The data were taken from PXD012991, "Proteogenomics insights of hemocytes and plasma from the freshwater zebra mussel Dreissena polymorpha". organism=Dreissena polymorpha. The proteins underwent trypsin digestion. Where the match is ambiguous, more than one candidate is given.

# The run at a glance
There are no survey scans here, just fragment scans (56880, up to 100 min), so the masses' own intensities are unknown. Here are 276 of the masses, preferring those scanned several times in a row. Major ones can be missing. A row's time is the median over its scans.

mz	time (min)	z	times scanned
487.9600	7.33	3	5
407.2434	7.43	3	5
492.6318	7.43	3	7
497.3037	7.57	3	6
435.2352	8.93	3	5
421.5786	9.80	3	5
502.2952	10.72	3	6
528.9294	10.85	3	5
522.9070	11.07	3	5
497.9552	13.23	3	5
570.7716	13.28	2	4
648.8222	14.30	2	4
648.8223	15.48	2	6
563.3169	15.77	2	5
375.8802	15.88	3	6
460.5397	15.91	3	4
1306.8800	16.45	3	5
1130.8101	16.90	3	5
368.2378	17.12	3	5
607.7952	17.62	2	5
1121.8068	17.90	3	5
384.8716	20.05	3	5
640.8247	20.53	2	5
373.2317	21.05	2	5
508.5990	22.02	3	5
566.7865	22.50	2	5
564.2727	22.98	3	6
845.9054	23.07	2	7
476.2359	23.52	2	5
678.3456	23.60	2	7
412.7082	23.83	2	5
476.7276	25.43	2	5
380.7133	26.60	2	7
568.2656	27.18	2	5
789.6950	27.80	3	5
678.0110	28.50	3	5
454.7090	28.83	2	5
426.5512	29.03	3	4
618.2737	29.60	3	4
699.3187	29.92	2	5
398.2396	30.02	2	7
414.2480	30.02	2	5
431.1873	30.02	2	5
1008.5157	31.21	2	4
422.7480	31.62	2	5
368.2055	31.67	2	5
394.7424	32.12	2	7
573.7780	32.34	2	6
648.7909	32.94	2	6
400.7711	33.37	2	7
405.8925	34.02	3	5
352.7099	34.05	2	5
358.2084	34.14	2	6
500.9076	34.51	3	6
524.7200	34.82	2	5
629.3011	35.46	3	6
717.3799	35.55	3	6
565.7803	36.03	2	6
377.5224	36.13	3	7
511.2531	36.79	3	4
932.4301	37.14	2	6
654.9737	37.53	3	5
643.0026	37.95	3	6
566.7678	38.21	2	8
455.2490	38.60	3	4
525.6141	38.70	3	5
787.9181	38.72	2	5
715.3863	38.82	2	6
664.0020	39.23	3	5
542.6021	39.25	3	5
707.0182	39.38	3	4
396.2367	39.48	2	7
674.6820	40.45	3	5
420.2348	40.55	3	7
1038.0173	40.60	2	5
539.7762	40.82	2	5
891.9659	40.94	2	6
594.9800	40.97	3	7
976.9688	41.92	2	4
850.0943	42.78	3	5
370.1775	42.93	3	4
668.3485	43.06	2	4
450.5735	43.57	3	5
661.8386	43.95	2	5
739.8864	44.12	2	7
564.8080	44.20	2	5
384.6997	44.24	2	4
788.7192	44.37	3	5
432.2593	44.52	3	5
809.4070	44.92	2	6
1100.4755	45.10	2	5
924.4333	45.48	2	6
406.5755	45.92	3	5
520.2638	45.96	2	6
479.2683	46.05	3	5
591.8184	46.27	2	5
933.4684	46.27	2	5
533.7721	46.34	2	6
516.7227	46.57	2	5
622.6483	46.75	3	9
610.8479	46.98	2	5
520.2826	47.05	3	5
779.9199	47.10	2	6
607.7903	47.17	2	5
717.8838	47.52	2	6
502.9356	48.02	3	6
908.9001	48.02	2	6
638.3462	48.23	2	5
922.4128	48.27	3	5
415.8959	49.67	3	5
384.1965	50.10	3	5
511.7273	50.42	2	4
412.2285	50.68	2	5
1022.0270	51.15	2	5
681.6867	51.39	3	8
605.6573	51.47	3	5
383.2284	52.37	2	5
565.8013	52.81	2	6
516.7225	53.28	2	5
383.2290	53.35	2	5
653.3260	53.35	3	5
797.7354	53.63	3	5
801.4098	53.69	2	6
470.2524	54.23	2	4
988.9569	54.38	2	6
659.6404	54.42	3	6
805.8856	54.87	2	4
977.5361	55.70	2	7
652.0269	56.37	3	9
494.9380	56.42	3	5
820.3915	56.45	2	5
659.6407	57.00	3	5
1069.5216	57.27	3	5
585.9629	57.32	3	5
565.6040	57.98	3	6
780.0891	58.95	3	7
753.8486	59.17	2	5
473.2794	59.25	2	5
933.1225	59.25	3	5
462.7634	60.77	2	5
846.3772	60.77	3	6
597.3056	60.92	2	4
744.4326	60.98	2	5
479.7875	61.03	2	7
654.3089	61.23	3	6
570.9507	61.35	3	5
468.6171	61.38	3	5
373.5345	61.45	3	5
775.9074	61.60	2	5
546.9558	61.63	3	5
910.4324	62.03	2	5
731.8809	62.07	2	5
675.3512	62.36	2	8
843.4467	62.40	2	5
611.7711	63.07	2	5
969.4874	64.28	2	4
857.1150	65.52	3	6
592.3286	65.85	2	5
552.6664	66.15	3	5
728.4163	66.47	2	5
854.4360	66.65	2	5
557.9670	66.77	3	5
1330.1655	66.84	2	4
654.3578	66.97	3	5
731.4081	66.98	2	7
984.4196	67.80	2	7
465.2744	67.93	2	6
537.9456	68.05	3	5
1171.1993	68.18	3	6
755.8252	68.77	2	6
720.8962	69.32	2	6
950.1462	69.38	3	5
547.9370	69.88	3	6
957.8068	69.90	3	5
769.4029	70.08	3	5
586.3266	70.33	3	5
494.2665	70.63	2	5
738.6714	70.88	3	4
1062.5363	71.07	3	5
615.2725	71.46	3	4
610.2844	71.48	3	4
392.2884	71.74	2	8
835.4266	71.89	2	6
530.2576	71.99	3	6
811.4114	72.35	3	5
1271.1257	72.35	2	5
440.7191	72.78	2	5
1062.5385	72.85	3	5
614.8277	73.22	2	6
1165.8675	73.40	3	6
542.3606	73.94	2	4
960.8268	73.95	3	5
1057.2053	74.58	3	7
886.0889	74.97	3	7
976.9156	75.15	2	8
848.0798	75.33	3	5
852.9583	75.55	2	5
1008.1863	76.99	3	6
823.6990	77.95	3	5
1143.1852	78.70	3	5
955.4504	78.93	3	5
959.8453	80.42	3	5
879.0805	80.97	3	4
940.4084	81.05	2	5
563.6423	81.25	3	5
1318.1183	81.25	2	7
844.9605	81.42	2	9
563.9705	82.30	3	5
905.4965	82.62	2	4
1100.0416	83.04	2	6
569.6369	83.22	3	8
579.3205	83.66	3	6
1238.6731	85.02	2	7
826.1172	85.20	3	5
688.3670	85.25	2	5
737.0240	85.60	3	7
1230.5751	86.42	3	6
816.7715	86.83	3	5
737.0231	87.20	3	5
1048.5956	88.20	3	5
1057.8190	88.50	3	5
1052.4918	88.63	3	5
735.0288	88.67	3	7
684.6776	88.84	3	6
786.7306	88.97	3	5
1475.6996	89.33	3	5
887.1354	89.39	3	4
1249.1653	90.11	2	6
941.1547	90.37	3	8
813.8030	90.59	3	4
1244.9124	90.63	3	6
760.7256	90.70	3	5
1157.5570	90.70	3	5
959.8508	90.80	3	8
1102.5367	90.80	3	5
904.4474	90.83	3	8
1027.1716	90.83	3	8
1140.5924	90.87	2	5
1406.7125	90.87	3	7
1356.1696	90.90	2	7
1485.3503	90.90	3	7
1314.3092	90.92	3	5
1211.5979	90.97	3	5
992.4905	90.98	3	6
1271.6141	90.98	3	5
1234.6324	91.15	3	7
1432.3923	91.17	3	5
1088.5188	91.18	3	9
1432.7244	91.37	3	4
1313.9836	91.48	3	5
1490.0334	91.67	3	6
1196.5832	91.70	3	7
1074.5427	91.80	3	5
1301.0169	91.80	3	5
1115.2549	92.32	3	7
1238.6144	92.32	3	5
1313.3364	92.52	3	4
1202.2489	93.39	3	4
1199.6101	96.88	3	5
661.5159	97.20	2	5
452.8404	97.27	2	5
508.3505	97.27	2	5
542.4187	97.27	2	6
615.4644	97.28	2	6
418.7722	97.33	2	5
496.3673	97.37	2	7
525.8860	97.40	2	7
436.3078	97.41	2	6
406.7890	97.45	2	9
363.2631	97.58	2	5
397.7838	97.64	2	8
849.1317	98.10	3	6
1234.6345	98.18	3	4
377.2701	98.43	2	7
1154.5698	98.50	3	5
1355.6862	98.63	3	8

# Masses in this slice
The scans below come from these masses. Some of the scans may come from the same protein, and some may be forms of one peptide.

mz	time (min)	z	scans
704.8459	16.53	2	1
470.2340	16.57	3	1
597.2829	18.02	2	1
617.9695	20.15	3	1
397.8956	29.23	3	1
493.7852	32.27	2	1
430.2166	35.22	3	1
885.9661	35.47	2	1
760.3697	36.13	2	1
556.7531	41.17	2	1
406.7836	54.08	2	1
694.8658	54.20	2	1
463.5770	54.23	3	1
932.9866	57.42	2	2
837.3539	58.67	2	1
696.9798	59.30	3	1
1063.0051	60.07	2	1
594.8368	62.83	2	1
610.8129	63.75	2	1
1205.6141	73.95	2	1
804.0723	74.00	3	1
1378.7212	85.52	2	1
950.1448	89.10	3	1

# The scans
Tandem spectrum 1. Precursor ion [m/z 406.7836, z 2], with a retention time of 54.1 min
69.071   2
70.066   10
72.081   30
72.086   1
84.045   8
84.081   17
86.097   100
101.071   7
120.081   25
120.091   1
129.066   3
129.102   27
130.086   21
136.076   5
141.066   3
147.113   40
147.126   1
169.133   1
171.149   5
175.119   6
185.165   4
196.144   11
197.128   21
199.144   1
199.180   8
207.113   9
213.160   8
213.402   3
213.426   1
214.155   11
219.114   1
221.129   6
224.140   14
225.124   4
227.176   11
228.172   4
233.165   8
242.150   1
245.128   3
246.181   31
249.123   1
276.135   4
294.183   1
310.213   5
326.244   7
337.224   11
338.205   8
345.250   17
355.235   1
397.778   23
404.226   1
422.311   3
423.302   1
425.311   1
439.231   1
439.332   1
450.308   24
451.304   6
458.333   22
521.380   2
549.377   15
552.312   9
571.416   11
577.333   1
Peak annotations: y1 +K 147.11, y2 +V 246.18, y3 +V 345.25, y4 +L 458.33, y5 +I 571.42, b2 +QL 242.15, b3 +I 355.24, y1-H2O 129.10, y1-NH3 130.09, y2-H2O 228.17, b2-H2O 224.14, b2-NH3 225.12, b3-H2O 337.22, b3-NH3 338.21, b4-H2O 450.31, b5-H2O 549.38, a1 101.07, a2 214.16, prec-H2O^2 397.78, int. VV-CO 171.15, int. LV-CO 185.17, int. VV 199.14, int. LI-CO 199.18, int. LV 213.16, int. LI 227.18, int. ILV 326.24, int. ILVV 425.31, Imm-V 72.08, Imm-Q-NH3 84.05, Imm-K-NH3 84.08, Imm-L/I 86.10
Plausible peptides:
1. QLILVVK | firm

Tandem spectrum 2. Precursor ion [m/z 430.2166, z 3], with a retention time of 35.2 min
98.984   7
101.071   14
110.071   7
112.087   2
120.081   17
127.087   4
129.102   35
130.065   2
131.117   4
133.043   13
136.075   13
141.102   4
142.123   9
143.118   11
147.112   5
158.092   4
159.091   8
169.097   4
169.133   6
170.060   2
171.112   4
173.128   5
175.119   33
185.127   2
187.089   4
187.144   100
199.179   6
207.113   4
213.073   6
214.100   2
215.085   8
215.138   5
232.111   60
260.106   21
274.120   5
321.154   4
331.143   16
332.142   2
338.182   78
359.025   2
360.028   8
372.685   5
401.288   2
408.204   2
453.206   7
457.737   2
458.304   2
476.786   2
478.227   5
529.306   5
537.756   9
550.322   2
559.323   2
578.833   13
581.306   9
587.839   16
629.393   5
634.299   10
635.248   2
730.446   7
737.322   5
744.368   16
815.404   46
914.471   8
Peak annotations: y1 +R 175.12, y2 +Y 338.18, y3 +D 453.21, y4 +K 581.31, y5 +Y 744.37, y5^2 372.69, y6 +A 815.40, y6^2 408.20, y7 +V 914.47, y7^2 457.74, y8^2 +C(cam) 537.76, b2 +TI 215.14, y1-NH3 158.09, y2-NH3 321.15, a2 187.14, int. VA-CO 143.12, int. VA 171.11, int. C(cam)V-CO 232.11, int. C(cam)V 260.11, int. IC(cam) 274.12, int. C(cam)VA 331.14, int. AYKD 478.23, Imm-R-NH3 112.09, Imm-C(cam) 133.04, Imm-Y 136.08
Plausible peptides:
1. TIC(cam)VAYKDYR | firm

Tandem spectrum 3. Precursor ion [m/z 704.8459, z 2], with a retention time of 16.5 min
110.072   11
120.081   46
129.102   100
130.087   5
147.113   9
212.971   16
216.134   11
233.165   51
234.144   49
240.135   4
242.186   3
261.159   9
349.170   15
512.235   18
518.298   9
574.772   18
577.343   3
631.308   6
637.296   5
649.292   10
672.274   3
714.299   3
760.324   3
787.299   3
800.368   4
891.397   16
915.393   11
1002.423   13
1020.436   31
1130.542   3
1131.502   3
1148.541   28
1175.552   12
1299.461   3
Peak annotations: y1 +K 147.11, y2 +S 234.14, y3 +D 349.17, y4 +Y 512.24, y5 +H 649.29, y7 +NQ 891.40, y8 +E 1020.44, y9 +K 1148.54, y9^2 574.77, y10^2 +L 631.31, b2 +FL 261.16, b4 +KE 518.30, b9 1175.55, y1-H2O 129.10, y1-NH3 130.09, y2-H2O 216.13, y6-NH3 760.32, y8-H2O 1002.42, y9-NH3 1131.50, a2 233.17, int. LK 242.19, Imm-H 110.07, Imm-F 120.08
Plausible peptides:
1. FLKENQHYDSK | firm

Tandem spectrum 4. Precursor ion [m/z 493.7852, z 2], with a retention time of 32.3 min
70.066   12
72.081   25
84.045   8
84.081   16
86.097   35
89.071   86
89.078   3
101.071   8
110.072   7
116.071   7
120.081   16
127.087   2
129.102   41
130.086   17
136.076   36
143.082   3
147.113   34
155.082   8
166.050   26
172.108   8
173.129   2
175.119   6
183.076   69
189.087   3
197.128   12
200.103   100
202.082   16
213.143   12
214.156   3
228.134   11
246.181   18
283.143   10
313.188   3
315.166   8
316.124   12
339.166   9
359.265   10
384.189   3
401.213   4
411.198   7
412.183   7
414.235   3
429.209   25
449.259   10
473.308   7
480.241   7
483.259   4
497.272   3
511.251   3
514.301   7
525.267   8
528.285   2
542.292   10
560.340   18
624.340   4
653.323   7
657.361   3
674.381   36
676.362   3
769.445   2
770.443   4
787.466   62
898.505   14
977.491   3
Peak annotations: y1 +K 147.11, y2 +V 246.18, y3 +L 359.27, y4 +N 473.31, y5 +S 560.34, y6 +N 674.38, y7 +L 787.47, b2 +AQ 200.10, b3 +L 313.19, y1-H2O 129.10, y1-NH3 130.09, y6-NH3 657.36, y7-NH3 770.44, y8-NH3 898.51, y8-H2O^2 449.26, b2-NH3 183.08, a2 172.11, int. NS 202.08, int. LN 228.13, int. LNS 315.17, int. NSN 316.12, int. SNLV 414.24, int. LNSN 429.21, Imm-V 72.08, Imm-Q-NH3 84.05, Imm-K-NH3 84.08, Imm-L/I 86.10, Imm-Q 101.07
Plausible peptides:
1. AQLNSNLVK | firm

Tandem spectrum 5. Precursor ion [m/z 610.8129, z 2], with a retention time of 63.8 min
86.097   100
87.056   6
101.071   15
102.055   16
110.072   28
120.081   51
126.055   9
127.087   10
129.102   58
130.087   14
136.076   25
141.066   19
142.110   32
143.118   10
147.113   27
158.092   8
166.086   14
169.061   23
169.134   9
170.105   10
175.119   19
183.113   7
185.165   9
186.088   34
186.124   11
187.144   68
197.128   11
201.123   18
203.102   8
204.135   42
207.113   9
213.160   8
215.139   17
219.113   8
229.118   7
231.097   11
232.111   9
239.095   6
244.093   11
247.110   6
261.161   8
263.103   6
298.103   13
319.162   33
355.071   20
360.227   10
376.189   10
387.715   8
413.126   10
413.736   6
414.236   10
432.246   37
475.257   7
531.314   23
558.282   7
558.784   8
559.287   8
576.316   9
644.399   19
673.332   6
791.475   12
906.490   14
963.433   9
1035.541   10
Peak annotations: y1 +K 147.11, y2 +G 204.14, y3 +D 319.16, y4 +L 432.25, y5 +V 531.31, y6 +L 644.40, y7 +F 791.48, y8 +D 906.49, y9 +E 1035.54, b2 +AN 186.09, y1-H2O 129.10, y1-NH3 130.09, y2-H2O 186.12, y4-H2O 414.24, b2-NH3 169.06, b3-NH3 298.10, b4-NH3 413.13, a2 158.09, int. LV-CO 185.17, int. LD-CO 201.12, int. LV 213.16, int. LD 229.12, int. NE 244.09, int. FL 261.16, int. DF 263.10, int. FLV 360.23, int. DFL 376.19, int. DFLV 475.26, Imm-L/I 86.10, Imm-N 87.06, Imm-E 102.06, Imm-F 120.08
Plausible peptides:
1. ANEDFLVLDGK | firm

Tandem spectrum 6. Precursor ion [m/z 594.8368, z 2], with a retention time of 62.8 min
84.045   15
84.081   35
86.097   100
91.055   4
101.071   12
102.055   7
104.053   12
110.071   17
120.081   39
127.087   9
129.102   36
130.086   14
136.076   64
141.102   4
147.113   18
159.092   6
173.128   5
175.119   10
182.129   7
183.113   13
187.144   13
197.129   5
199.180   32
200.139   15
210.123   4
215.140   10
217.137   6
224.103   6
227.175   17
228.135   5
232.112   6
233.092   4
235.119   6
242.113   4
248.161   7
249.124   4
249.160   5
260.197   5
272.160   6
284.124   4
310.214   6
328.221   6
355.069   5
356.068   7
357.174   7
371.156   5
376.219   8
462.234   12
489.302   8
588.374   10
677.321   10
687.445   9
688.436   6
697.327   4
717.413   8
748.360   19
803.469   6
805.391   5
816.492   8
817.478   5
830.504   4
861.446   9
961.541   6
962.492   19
Peak annotations: y1 +K 147.11, y3 +WE 462.23, y5 +SQ 677.32, y6 +A 748.36, y7 +L 861.45, y8 +T 962.49, b2 +LL 227.18, b3 +T 328.22, y1-H2O 129.10, y1-NH3 130.09, b3-H2O 310.21, a2 199.18, int. LAS 272.16, Imm-E-H2O 84.05, Imm-K-NH3 84.08, Imm-L/I 86.10, Imm-Q 101.07, Imm-E 102.06, Imm-W 159.09
Plausible peptides:
1. LLTLASQWEK | firm

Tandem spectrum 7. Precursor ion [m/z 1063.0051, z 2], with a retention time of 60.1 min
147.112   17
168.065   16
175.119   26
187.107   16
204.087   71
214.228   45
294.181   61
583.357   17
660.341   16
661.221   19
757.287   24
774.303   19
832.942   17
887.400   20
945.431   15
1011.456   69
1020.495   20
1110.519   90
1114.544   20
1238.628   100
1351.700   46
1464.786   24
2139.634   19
Peak annotations: y1 +K 147.11, y2 +F 294.18, y8 1011.46, y9 +V 1110.52, y10 +K 1238.63, y11 +I 1351.70, y12 +L 1464.79, y14^2 +AE 832.94, b6 661.22, b7 +L 774.30, b8 +I 887.40, b10 +KV 1114.54, b7-NH3 757.29
Plausible peptides:
1. GQC(cam)DAELIKVC(cam)NENSLFK | good

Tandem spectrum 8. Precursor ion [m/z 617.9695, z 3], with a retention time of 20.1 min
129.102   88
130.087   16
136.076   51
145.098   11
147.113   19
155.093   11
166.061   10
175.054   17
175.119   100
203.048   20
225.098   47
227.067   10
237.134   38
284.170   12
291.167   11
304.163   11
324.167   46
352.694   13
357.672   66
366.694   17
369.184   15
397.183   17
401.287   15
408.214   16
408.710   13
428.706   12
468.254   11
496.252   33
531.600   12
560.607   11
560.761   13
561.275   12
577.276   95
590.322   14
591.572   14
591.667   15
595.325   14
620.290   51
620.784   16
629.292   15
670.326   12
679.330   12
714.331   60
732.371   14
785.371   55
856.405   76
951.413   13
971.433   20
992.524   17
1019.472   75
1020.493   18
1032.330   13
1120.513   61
Peak annotations: y1 +R 175.12, y2 +E 304.16, y4 +C(cam)I 577.28, y5 +H 714.33, y5^2 357.67, y6 +A 785.37, y7 +A 856.41, y7^2 428.71, y8 +Y 1019.47, y9 +T 1120.51, y9^2 560.76, y10^2 +H 629.29, y13^3 +HVV 531.60, y14^3 +S 560.61, b4 397.18, b5 +V 496.25, b6 +V 595.33, b7 +H 732.37, b7^2 366.69, y10-H2O^2 620.29, y10-NH3^2 620.78, y11-NH3^2 670.33, b8-H2O^2 408.21, a2 145.10, a5 468.25, int. SH 225.10, int. HV 237.13, int. SHV 324.17, Imm-Y 136.08
Plausible peptides:
1. ATSHVVHTYAAHC(cam)IER | firm

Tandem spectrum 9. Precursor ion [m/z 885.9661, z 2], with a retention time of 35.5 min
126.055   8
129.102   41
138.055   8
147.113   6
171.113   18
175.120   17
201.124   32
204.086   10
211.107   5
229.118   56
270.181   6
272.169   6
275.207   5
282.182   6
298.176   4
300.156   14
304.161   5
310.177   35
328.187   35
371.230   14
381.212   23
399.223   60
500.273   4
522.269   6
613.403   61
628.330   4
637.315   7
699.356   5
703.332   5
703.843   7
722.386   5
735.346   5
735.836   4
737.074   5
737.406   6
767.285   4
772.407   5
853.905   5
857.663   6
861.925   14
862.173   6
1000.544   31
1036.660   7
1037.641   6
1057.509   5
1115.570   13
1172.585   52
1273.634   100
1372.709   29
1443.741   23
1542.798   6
Peak annotations: y1 +K 147.11, y2 +K 275.21, y6 613.40, y10 1000.54, y11 +D 1115.57, y12 +G 1172.59, y13 +T 1273.63, y13^2 637.32, y14 +V 1372.71, y15 +A 1443.74, y15^2 722.39, y16 +V 1542.80, b2 +EV 229.12, b3 +V 328.19, b4 +A 399.22, y1-H2O 129.10, b2-H2O 211.11, b3-H2O 310.18, b4-H2O 381.21, a2 201.12, a4 371.23, int. VA 171.11, int. VVA 270.18, int. PAL 282.18
Plausible peptides:
1. EVVAVTGDGTNDGPALKK | firm

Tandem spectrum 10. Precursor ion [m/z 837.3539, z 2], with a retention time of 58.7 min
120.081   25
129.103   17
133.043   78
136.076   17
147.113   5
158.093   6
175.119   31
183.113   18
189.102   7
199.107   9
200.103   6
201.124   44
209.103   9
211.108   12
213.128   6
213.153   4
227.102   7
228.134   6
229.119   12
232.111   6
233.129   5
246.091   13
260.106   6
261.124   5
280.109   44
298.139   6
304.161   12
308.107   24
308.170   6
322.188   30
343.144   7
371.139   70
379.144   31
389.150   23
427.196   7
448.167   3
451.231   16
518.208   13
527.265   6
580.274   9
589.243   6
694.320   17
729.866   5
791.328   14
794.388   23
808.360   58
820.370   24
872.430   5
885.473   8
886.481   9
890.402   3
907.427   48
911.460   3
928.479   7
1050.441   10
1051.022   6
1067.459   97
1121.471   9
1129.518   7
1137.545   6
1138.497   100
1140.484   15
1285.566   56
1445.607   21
Peak annotations: y1 +R 175.12, y2 +F 322.19, y3 +E 451.23, y4 +E 580.27, y5 +N 694.32, y6 +N 808.36, y7 +V 907.43, y8 +C(cam) 1067.46, y9 +A 1138.50, y10 +F 1285.57, y11 +C(cam) 1445.61, b2 +EV 229.12, b3 +C(cam) 389.15, y1-NH3 158.09, y6-NH3 791.33, y7-NH3 890.40, y8-NH3 1050.44, y9-NH3 1121.47, b2-H2O 211.11, b3-H2O 371.14, b4-H2O 518.21, b5-H2O 589.24, a2 201.12, int. VC(cam)-CO 232.11, int. VC(cam) 260.11, int. C(cam)F-CO 280.11, int. C(cam)F 308.11, int. C(cam)FA 379.14, Imm-F 120.08, Imm-C(cam) 133.04
Plausible peptides:
1. EVC(cam)FAC(cam)VNNEEFR | firm

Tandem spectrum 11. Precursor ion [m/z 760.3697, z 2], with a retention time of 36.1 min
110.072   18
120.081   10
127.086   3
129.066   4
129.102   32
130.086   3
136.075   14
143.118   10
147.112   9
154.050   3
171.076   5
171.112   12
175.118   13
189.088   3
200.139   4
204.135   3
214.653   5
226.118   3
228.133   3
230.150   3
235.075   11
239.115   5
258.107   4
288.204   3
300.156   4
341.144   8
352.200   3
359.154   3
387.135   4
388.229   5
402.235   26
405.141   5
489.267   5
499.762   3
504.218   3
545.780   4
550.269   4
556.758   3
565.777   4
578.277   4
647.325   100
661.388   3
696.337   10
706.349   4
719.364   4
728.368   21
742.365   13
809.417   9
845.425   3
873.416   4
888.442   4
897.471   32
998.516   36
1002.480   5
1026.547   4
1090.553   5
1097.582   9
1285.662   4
Peak annotations: y1 +R 175.12, y5 550.27, y6 +P 647.33, y8 +HL 897.47, y9 +T 998.52, y9^2 499.76, y10 +V 1097.58, y12 +ST 1285.66, b2 +SM(ox) 235.08, b8 873.42, b2-CH4SO 171.08, b3-CH4SO 258.11, b4-CH4SO 359.15, b4-H2O 405.14, b5-H2O 504.22, b8-CH4SO 809.42, prec-CH4SO^2 728.37, int. ST 189.09, int. TH 239.12, int. THL 352.20, Imm-H 110.07, Imm-F 120.08
Plausible peptides:
1. SM(ox)STVTHLPGGNFR | firm

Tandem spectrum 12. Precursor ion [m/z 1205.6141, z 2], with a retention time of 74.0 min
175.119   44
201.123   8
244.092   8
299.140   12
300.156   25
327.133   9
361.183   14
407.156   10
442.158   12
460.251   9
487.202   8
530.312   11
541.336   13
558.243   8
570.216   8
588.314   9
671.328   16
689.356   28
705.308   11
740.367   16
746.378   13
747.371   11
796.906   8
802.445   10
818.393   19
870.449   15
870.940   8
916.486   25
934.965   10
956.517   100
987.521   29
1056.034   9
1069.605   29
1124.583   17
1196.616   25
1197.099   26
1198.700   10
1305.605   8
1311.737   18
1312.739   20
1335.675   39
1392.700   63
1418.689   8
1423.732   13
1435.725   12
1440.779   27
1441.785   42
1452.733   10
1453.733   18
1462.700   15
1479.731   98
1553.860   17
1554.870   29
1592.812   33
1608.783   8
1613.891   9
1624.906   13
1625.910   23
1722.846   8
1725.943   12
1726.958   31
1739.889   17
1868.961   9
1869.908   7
Peak annotations: y1 +R 175.12, y3 +AD 361.18, y4 +V 460.25, y5 +Q 588.31, y6 +T 689.36, y7 +I 802.45, y8 +N 916.49, y9 +A 987.52, y10 +H 1124.58, y12 +PN 1335.68, y13 +G 1392.70, y14 +S 1479.73, y14^2 740.37, y15 +I 1592.81, y15^2 796.91, y16 +F 1739.89, y16^2 870.45, y17^2 +E 934.97, y19^2 +LE 1056.03, b3 +LAD 300.16, b6 +LEE 671.33, b7 +F 818.39, b15 1608.78, y14-NH3 1462.70, y16-NH3 1722.85, prec-H2O^2 1196.62, prec-NH3^2 1197.10, int. IS 201.12, int. DLEE 487.20
Plausible peptides:
1. LADLEEFISGPNHANITQVADR | good

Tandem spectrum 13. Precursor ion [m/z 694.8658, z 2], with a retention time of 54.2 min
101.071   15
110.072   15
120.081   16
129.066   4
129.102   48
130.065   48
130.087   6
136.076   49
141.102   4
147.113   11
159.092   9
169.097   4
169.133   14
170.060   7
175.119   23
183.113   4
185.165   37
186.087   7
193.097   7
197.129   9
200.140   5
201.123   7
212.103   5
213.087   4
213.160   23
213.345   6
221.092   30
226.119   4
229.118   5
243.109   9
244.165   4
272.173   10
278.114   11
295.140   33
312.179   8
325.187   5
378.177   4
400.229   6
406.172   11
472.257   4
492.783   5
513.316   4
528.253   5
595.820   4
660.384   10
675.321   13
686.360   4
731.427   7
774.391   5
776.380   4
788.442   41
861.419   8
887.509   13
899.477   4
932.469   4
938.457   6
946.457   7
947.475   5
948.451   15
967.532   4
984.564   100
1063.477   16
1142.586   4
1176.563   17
Peak annotations: y1 +R 175.12, y2 +H 312.18, y4 +SE 528.25, y5 +F 675.32, y6 +V 774.39, y7 +S 861.42, y8 +S 948.45, y9 +D 1063.48, y10 +L 1176.56, b2 +IV 213.16, a2 185.17, Imm-H 110.07, Imm-F 120.08
Plausible peptides:
1. IVLDSSVFSEHR | firm

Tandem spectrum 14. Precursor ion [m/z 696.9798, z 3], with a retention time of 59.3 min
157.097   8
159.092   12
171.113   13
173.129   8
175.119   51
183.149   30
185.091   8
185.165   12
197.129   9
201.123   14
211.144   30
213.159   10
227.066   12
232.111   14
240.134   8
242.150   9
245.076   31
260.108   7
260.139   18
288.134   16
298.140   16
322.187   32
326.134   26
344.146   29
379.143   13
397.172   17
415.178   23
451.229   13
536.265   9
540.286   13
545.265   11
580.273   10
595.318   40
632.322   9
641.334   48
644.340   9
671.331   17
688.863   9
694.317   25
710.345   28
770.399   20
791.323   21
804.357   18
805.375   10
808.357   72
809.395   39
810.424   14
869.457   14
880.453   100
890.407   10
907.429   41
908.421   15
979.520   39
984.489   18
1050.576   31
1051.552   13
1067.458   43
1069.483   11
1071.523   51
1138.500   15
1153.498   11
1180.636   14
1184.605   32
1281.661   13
Relative to scan 10, the neutral mass is about 415.22 Da heavier. The peaks in common include scan 10's y2, y3, y4, y5, y6, y7, y8 and y9. Moved by the same mass: that scan's b2 to 644.34 (b5 here).
Peak annotations: y1 +R 175.12, y2 +F 322.19, y3 +E 451.23, y4 +E 580.27, y5 +N 694.32, y6 +N 808.36, y7 +V 907.43, y8 +C(cam) 1067.46, y9 +A 1138.50, b2 +TW 288.13, b4 +KE 545.27, b5 +V 644.34, y6-NH3 791.32, y7-NH3 890.41, a2 260.14, int. C(cam)FA 379.14, Imm-W 159.09
Plausible peptides:
1. TWKEVC(cam)FAC(cam)VNNEEFR | firm
Further peaks fit a co-eluting peptide: EDVAVAVDGSLYR, 2+, precursor 697.35. Ions: b2 245.08, b3 344.15, y5 595.32, y6 710.35, y8 880.45, y9 979.52

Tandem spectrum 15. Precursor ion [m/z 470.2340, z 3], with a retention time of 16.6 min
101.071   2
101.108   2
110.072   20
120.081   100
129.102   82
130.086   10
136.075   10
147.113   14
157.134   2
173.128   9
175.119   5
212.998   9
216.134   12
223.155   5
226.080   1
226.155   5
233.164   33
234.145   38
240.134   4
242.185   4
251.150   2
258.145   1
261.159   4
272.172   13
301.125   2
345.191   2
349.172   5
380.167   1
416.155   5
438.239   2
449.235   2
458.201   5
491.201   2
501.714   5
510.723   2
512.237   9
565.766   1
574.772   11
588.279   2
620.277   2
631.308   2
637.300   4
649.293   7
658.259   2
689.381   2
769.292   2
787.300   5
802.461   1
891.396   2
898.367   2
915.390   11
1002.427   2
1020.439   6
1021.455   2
The same neutral mass as scan 3, in a different charge state and at about the same time. Shared peaks include that scan's y2, y3, y4, y5, y7, y8, y9^2 and y10^2.
Peak annotations: y1 +K 147.11, y2 +S 234.15, y3 +D 349.17, y4 +Y 512.24, y5 +H 649.29, y7 +NQ 891.40, y8 +E 1020.44, y8^2 510.72, y9^2 +K 574.77, y10^2 +L 631.31, b2 +FL 261.16, b7^2 449.24, b9^2 +YD 588.28, y1-H2O 129.10, y1-NH3 130.09, y2-H2O 216.13, y8-H2O 1002.43, y8-H2O^2 501.71, y9-H2O^2 565.77, a2 233.16, int. KE-H2O 240.13, int. LK 242.19, int. KE 258.15, int. NQH 380.17, int. HYD 416.16, Imm-Q 101.07, Imm-K 101.11, Imm-H 110.07, Imm-F 120.08, Imm-Y 136.08
Plausible peptides:
1. FLKENQHYDSK | firm

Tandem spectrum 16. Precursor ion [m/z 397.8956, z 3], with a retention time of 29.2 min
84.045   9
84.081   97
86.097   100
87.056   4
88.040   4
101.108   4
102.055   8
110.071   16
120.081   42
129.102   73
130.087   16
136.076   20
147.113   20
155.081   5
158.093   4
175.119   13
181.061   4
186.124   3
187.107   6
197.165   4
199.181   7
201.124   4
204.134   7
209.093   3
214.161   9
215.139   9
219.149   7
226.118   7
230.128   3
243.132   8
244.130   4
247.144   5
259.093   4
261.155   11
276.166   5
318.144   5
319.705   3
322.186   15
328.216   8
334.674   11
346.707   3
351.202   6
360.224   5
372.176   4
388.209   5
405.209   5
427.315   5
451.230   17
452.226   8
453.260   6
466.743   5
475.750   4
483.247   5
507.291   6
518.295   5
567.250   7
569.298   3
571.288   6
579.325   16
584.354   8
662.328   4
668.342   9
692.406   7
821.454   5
Peak annotations: y1 +R 175.12, y2 +F 322.19, y3 +E 451.23, y3^2 226.12, y4 +K 579.33, y5 +I 692.41, y5^2 346.71, y6 +E 821.45, y7^2 +E 475.75, y1-NH3 158.09, y7-H2O^2 466.74, b4-NH3 483.25, a1 101.11, int. LEE 372.18, int. KEF 405.21, int. IKEF 518.30, Imm-E-H2O 84.05, Imm-K-NH3 84.08, Imm-L/I 86.10, Imm-E 102.06, Imm-F 120.08
Plausible peptides:
1. KLEEIKEFR | firm

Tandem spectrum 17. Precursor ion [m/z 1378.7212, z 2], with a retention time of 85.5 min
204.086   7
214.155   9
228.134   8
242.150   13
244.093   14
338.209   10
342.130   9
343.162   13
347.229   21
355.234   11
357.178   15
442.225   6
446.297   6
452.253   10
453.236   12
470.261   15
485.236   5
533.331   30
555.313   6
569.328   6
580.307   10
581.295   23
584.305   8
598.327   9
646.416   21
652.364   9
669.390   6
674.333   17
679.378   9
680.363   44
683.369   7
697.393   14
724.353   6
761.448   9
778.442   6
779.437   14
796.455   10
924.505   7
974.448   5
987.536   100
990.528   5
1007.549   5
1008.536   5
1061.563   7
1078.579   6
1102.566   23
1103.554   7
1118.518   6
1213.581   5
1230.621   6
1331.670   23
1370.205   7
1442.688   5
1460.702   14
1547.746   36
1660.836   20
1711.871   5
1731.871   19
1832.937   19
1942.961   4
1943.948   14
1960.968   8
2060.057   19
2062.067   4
Peak annotations: y3 +TVK 347.23, y4 +V 446.30, y5 +S 533.33, y6 +I 646.42, y7 +D 761.45, y9 +PE 987.54, y10 +D 1102.57, y11 +Q 1230.62, y12 +T 1331.67, y13 +E 1460.70, y14 +S 1547.75, y15 +L 1660.84, y16 +A 1731.87, y17 +T 1832.94, y18 +Q 1960.97, y19 +V 2060.06, b2 +QL 242.15, b3 +I 355.23, b4 +D 470.26, b5 +Q 598.33, b6 +V 697.39, b7 +V 796.46, b8 +Q 924.51, y11-NH3 1213.58, y13-H2O 1442.69, y18-H2O 1942.96, y18-NH3 1943.95, b3-NH3 338.21, b4-H2O 452.25, b4-NH3 453.24, b5-H2O 580.31, b5-NH3 581.30, b6-H2O 679.38, b6-NH3 680.36, b7-H2O 778.44, b7-NH3 779.44, b9-H2O 1007.55, b9-NH3 1008.54, b10-H2O 1078.58, a2 214.16, a6 669.39, prec-NH3^2 1370.21, int. QV 228.13, int. DQ 244.09, int. DPE 342.13, int. DQV 343.16, int. IDQ 357.18
Plausible peptides:
1. QLIDQVVQTALSETQDPEDISVTVK | good

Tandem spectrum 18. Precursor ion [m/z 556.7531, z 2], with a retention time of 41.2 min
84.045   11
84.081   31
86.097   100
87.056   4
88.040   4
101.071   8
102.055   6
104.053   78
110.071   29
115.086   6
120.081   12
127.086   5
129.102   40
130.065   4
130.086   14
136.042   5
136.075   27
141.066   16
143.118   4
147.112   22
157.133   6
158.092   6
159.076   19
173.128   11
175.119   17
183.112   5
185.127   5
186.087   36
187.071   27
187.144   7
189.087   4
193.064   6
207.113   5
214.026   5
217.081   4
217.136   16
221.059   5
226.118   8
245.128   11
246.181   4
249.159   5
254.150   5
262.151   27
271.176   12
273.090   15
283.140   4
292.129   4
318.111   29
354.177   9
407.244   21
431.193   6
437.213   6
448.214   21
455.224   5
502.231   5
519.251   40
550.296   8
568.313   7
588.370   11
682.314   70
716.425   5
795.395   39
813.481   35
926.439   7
Peak annotations: y1 +R 175.12, y2 +S 262.15, y4 +GE 448.21, y5 +A 519.25, y6 +Y 682.31, y7 +L 795.40, y8 +M 926.44, b2 +DA 187.07, b3 +M 318.11, b4 +L 431.19, y1-NH3 158.09, a1 88.04, a2 159.08, int. ES-CO 189.09, int. ES 217.08, int. YAG 292.13, Imm-E-H2O 84.05, Imm-L/I 86.10, Imm-E 102.06, Imm-M 104.05, Imm-Y 136.08
Plausible peptides:
1. DAMLYAGESR | good

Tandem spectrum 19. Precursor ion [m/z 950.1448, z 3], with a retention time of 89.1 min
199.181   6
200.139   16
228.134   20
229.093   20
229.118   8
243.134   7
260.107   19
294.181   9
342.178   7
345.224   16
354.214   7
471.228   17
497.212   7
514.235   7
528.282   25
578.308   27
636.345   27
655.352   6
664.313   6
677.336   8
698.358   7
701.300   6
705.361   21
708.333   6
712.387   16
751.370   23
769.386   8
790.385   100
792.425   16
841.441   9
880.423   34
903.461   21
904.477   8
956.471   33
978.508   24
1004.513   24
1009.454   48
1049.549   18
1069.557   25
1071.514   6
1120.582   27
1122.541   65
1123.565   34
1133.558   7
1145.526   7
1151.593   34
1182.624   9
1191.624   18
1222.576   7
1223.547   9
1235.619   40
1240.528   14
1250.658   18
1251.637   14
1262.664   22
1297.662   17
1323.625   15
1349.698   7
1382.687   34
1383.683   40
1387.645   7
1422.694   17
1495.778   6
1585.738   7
Peak annotations: y3 +GLR 345.22, y5 +YQ 636.35, y6 +D 751.37, y7 +E 880.42, y8 +E 1009.45, y9 +L 1122.54, y10 +I 1235.62, y11 +F 1382.69, y12 +L 1495.78, b2 +NN 229.09, b4 +NK(carb) 514.24, b6 +AI 698.36, b8^2 +NE 471.23, b12^2 677.34, y19-H2O^2 1123.57, b4-NH3 497.21, b11-NH3 1222.58, int. LNN 342.18, y11 iso1 1383.68
Plausible peptides:
1. NNNK(carb)AINEALNNLFILEEDYQGLR | good

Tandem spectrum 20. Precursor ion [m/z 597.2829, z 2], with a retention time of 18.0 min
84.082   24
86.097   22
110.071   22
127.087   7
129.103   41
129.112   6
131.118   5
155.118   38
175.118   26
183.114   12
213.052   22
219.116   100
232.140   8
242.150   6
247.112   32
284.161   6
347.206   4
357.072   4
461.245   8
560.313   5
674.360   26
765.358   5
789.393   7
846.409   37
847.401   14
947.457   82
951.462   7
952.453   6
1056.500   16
Peak annotations: y1 +R 175.12, y3 +TA 347.21, y4 +N 461.25, y5 +V 560.31, y6 +N 674.36, y7 +D 789.39, y8 +G 846.41, y9 +T 947.46, b2 +M(ox)V 247.11, b2-CH4SO 183.11, b3-CH4SO 284.16, a2 219.12, Imm-R 129.11
Plausible peptides:
1. M(ox)VTGDNVNTAR | firm

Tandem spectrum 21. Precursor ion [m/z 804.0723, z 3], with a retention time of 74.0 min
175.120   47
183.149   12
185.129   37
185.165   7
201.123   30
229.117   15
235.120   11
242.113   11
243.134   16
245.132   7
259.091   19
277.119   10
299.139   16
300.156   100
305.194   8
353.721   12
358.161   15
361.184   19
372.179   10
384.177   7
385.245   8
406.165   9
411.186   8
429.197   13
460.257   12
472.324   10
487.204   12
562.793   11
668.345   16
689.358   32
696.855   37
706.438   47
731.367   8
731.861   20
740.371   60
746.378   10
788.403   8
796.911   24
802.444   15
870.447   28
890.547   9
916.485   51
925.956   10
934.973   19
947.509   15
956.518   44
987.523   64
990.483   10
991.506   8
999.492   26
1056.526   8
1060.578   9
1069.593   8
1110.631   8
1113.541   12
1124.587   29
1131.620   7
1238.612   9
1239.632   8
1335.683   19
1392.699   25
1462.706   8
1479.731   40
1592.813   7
Same neutral mass as scan 12, at another charge and at about the same time. Recurring here: scan 12's y12, y13, y14, y14^2, y15, y15^2, y16^2 and y17^2.
Peak annotations: y1 +R 175.12, y3 +AD 361.18, y4 +V 460.26, y6 +TQ 689.36, y7 +I 802.44, y8 +N 916.49, y9 +A 987.52, y10 +H 1124.59, y10^2 562.79, y11 +N 1238.61, y12 +P 1335.68, y12^2 668.35, y13 +G 1392.70, y13^2 696.86, y14 +S 1479.73, y14^2 740.37, y15 +I 1592.81, y15^2 796.91, y16^2 +F 870.45, y17^2 +E 934.97, y18^2 +E 999.49, y20^2 +DL 1113.54, b2 +LA 185.13, b3 +D 300.16, y14-NH3 1462.71, y14-H2O^2 731.37, y14-NH3^2 731.86, y15-NH3^2 788.40, y17-H2O^2 925.96, y18-H2O^2 990.48, int. IS 201.12, int. DL 229.12, int. SGP 242.11, int. LE 243.13, int. EE 259.09, int. EF 277.12, int. DLE 358.16, int. LEE 372.18, int. ADLE 429.20, int. DLEE 487.20
Plausible peptides:
1. LADLEEFISGPNHANITQVADR | firm

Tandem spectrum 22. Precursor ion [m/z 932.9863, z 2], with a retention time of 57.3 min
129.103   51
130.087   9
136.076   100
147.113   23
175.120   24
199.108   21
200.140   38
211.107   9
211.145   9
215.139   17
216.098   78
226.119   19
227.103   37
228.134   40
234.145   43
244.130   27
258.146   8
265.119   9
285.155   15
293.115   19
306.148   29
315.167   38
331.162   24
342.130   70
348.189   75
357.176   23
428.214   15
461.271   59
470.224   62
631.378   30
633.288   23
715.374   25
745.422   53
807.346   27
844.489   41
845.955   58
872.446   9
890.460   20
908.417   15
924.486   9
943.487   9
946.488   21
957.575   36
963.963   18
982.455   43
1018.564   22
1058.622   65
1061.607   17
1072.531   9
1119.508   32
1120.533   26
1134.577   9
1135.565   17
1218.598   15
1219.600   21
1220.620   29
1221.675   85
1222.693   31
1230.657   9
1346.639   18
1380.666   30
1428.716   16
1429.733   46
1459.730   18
Peak annotations: y1 +K 147.11, y2 +S 234.15, y3 +N 348.19, y4 +I 461.27, y6 +GI 631.38, y7 +N 745.42, y8 +V 844.49, y9 +L 957.58, y10 +T 1058.62, y11 +Y 1221.68, y15^2 845.96, b7 807.35, y1-H2O 129.10, y1-NH3 130.09, y3-NH3 331.16, a3 244.13, int. PE-CO 199.11, int. TL 215.14, int. PE 227.10, int. YT 265.12, int. NGI 285.16, int. INS 315.17, int. PED 342.13, int. PEDK 470.22, int. PEDKY 633.29, Imm-Y 136.08
Plausible peptides:
1. SSPEDKYTLVNGIINSK | firm
Further peaks fit a co-eluting peptide: NLEAVETLGSTSTIC(cam)SDKTGTLTQNR, 3+, precursor 932.80. Ions: y1 175.12, b2 228.13, b3 357.18, b4 428.21, y9 1018.56, y11 1220.62

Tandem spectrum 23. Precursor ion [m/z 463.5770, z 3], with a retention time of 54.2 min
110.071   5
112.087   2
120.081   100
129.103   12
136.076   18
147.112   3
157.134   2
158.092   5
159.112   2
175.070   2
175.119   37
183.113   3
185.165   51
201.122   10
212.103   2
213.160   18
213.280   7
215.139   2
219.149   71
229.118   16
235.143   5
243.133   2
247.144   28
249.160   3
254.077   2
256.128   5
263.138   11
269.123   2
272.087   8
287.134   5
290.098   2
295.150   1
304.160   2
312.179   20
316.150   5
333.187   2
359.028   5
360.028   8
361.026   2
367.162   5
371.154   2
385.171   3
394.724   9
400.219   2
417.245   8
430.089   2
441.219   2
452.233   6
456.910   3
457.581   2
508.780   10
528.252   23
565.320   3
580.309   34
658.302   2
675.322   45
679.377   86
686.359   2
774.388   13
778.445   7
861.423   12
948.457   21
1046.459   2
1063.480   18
The same neutral mass as scan 13, in a different charge state and at about the same time. Shared peaks include that scan's y1, y2, y4, y5, y6, y7, y8 and y9.
Peak annotations: y1 +R 175.12, y2 +H 312.18, y3 +E 441.22, y4 +S 528.25, y5 +F 675.32, y6 +V 774.39, y7 +S 861.42, y8 +S 948.46, y9 +D 1063.48, b2 +IV 213.16, y1-NH3 158.09, y2-NH3 295.15, y9-NH3 1046.46, a2 185.17, int. SS 175.07, int. LD-CO 201.12, int. LD 229.12, int. DSS-H2O 272.09, int. DSS 290.10, int. LDS 316.15, Imm-H 110.07, Imm-R-NH3 112.09, Imm-F 120.08
Plausible peptides:
1. IVLDSSVFSEHR | firm
Further peaks fit a co-eluting peptide: FVVYIER, 2+, precursor 463.26. Ions: b2 247.14, y2 304.16, y3 417.25, y4 580.31, y5 679.38, y6 778.45

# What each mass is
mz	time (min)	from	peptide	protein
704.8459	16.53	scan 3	FLKENQHYDSK	Clathrin heavy chain (A0A9D4N2J7)
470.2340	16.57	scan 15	FLKENQHYDSK	Clathrin heavy chain (A0A9D4N2J7)
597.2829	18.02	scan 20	M(ox)VTGDNVNTAR	Cation-transporting P-type ATPase N-terminal domain-containing protein (A0A9D4JTL6)
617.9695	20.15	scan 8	ATSHVVHTYAAHC(cam)IER	Exportin-2 (A0A9D4BBY9)
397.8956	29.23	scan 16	KLEEIKEFR	Coiled-coil domain-containing protein 22 homolog (A0A9D4KMD1)
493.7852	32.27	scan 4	AQLNSNLVK	Clathrin heavy chain (A0A9D4N2J7)
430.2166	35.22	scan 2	TIC(cam)VAYKDYR	Cation-transporting P-type ATPase N-terminal domain-containing protein (A0A9D4JTL6)
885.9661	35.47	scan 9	EVVAVTGDGTNDGPALKK	Cation-transporting P-type ATPase N-terminal domain-containing protein (A0A9D4JTL6)
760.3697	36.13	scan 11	SM(ox)STVTHLPGGNFR	Cation-transporting P-type ATPase N-terminal domain-containing protein (A0A9D4JTL6)
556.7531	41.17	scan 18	DAMLYAGESR	Clathrin heavy chain (A0A9D4N2J7)
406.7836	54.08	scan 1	QLILVVK	Clathrin heavy chain (A0A9D4N2J7)
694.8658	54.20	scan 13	IVLDSSVFSEHR	Clathrin heavy chain (A0A9D4N2J7)
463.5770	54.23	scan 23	IVLDSSVFSEHR	Clathrin heavy chain (A0A9D4N2J7)
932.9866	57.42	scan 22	SSPEDKYTLVNGIINSK	Cation-transporting P-type ATPase N-terminal domain-containing protein (A0A9D4JTL6)
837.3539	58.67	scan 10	EVC(cam)FAC(cam)VNNEEFR	Clathrin heavy chain (A0A9D4N2J7)
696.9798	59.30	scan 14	TWKEVC(cam)FAC(cam)VNNEEFR	Clathrin heavy chain (A0A9D4N2J7)
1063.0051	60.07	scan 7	GQC(cam)DAELIKVC(cam)NENSLFK	Clathrin heavy chain (A0A9D4N2J7)
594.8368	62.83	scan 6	LLTLASQWEK	Coiled-coil domain-containing protein 22 homolog (A0A9D4KMD1)
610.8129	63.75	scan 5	ANEDFLVLDGK	Cation-transporting P-type ATPase N-terminal domain-containing protein (A0A9D4JTL6)
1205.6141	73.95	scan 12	LADLEEFISGPNHANITQVADR	Clathrin heavy chain (A0A9D4N2J7)
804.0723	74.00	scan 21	LADLEEFISGPNHANITQVADR	Clathrin heavy chain (A0A9D4N2J7)
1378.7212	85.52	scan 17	QLIDQVVQTALSETQDPEDISVTVK	Clathrin heavy chain (A0A9D4N2J7)
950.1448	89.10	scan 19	NNNK(carb)AINEALNNLFILEEDYQGLR	Clathrin heavy chain (A0A9D4N2J7)

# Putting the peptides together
- Scans 1, 3, 4, 7, 10, 12, 13, 14, 15, 17, 18, 19, 21 and 23: 11 peptides of Clathrin heavy chain (DPMN_010657, A0A9D4N2J7). These scans cover residues 133-139, 195-205, 226-243, 271-295, 313-324, 416-424, 485-506, 554-569, 760-783 and 838-847 of its 974 residues.
- Scans 2, 5, 9, 11, 20 and 22: 6 peptides of Cation-transporting P-type ATPase N-terminal domain-containing protein (DPMN_121501, A0A9D4JTL6). These scans cover residues 729-742, 792-801, 860-870, 881-891, 923-939 and 945-962 of its 969 residues.
- Scans 6 and 16: 2 peptides of Coiled-coil domain-containing protein 22 homolog (DPMN_115673, A0A9D4KMD1). These scans cover residues 720-729 and 755-763 of its 934 residues.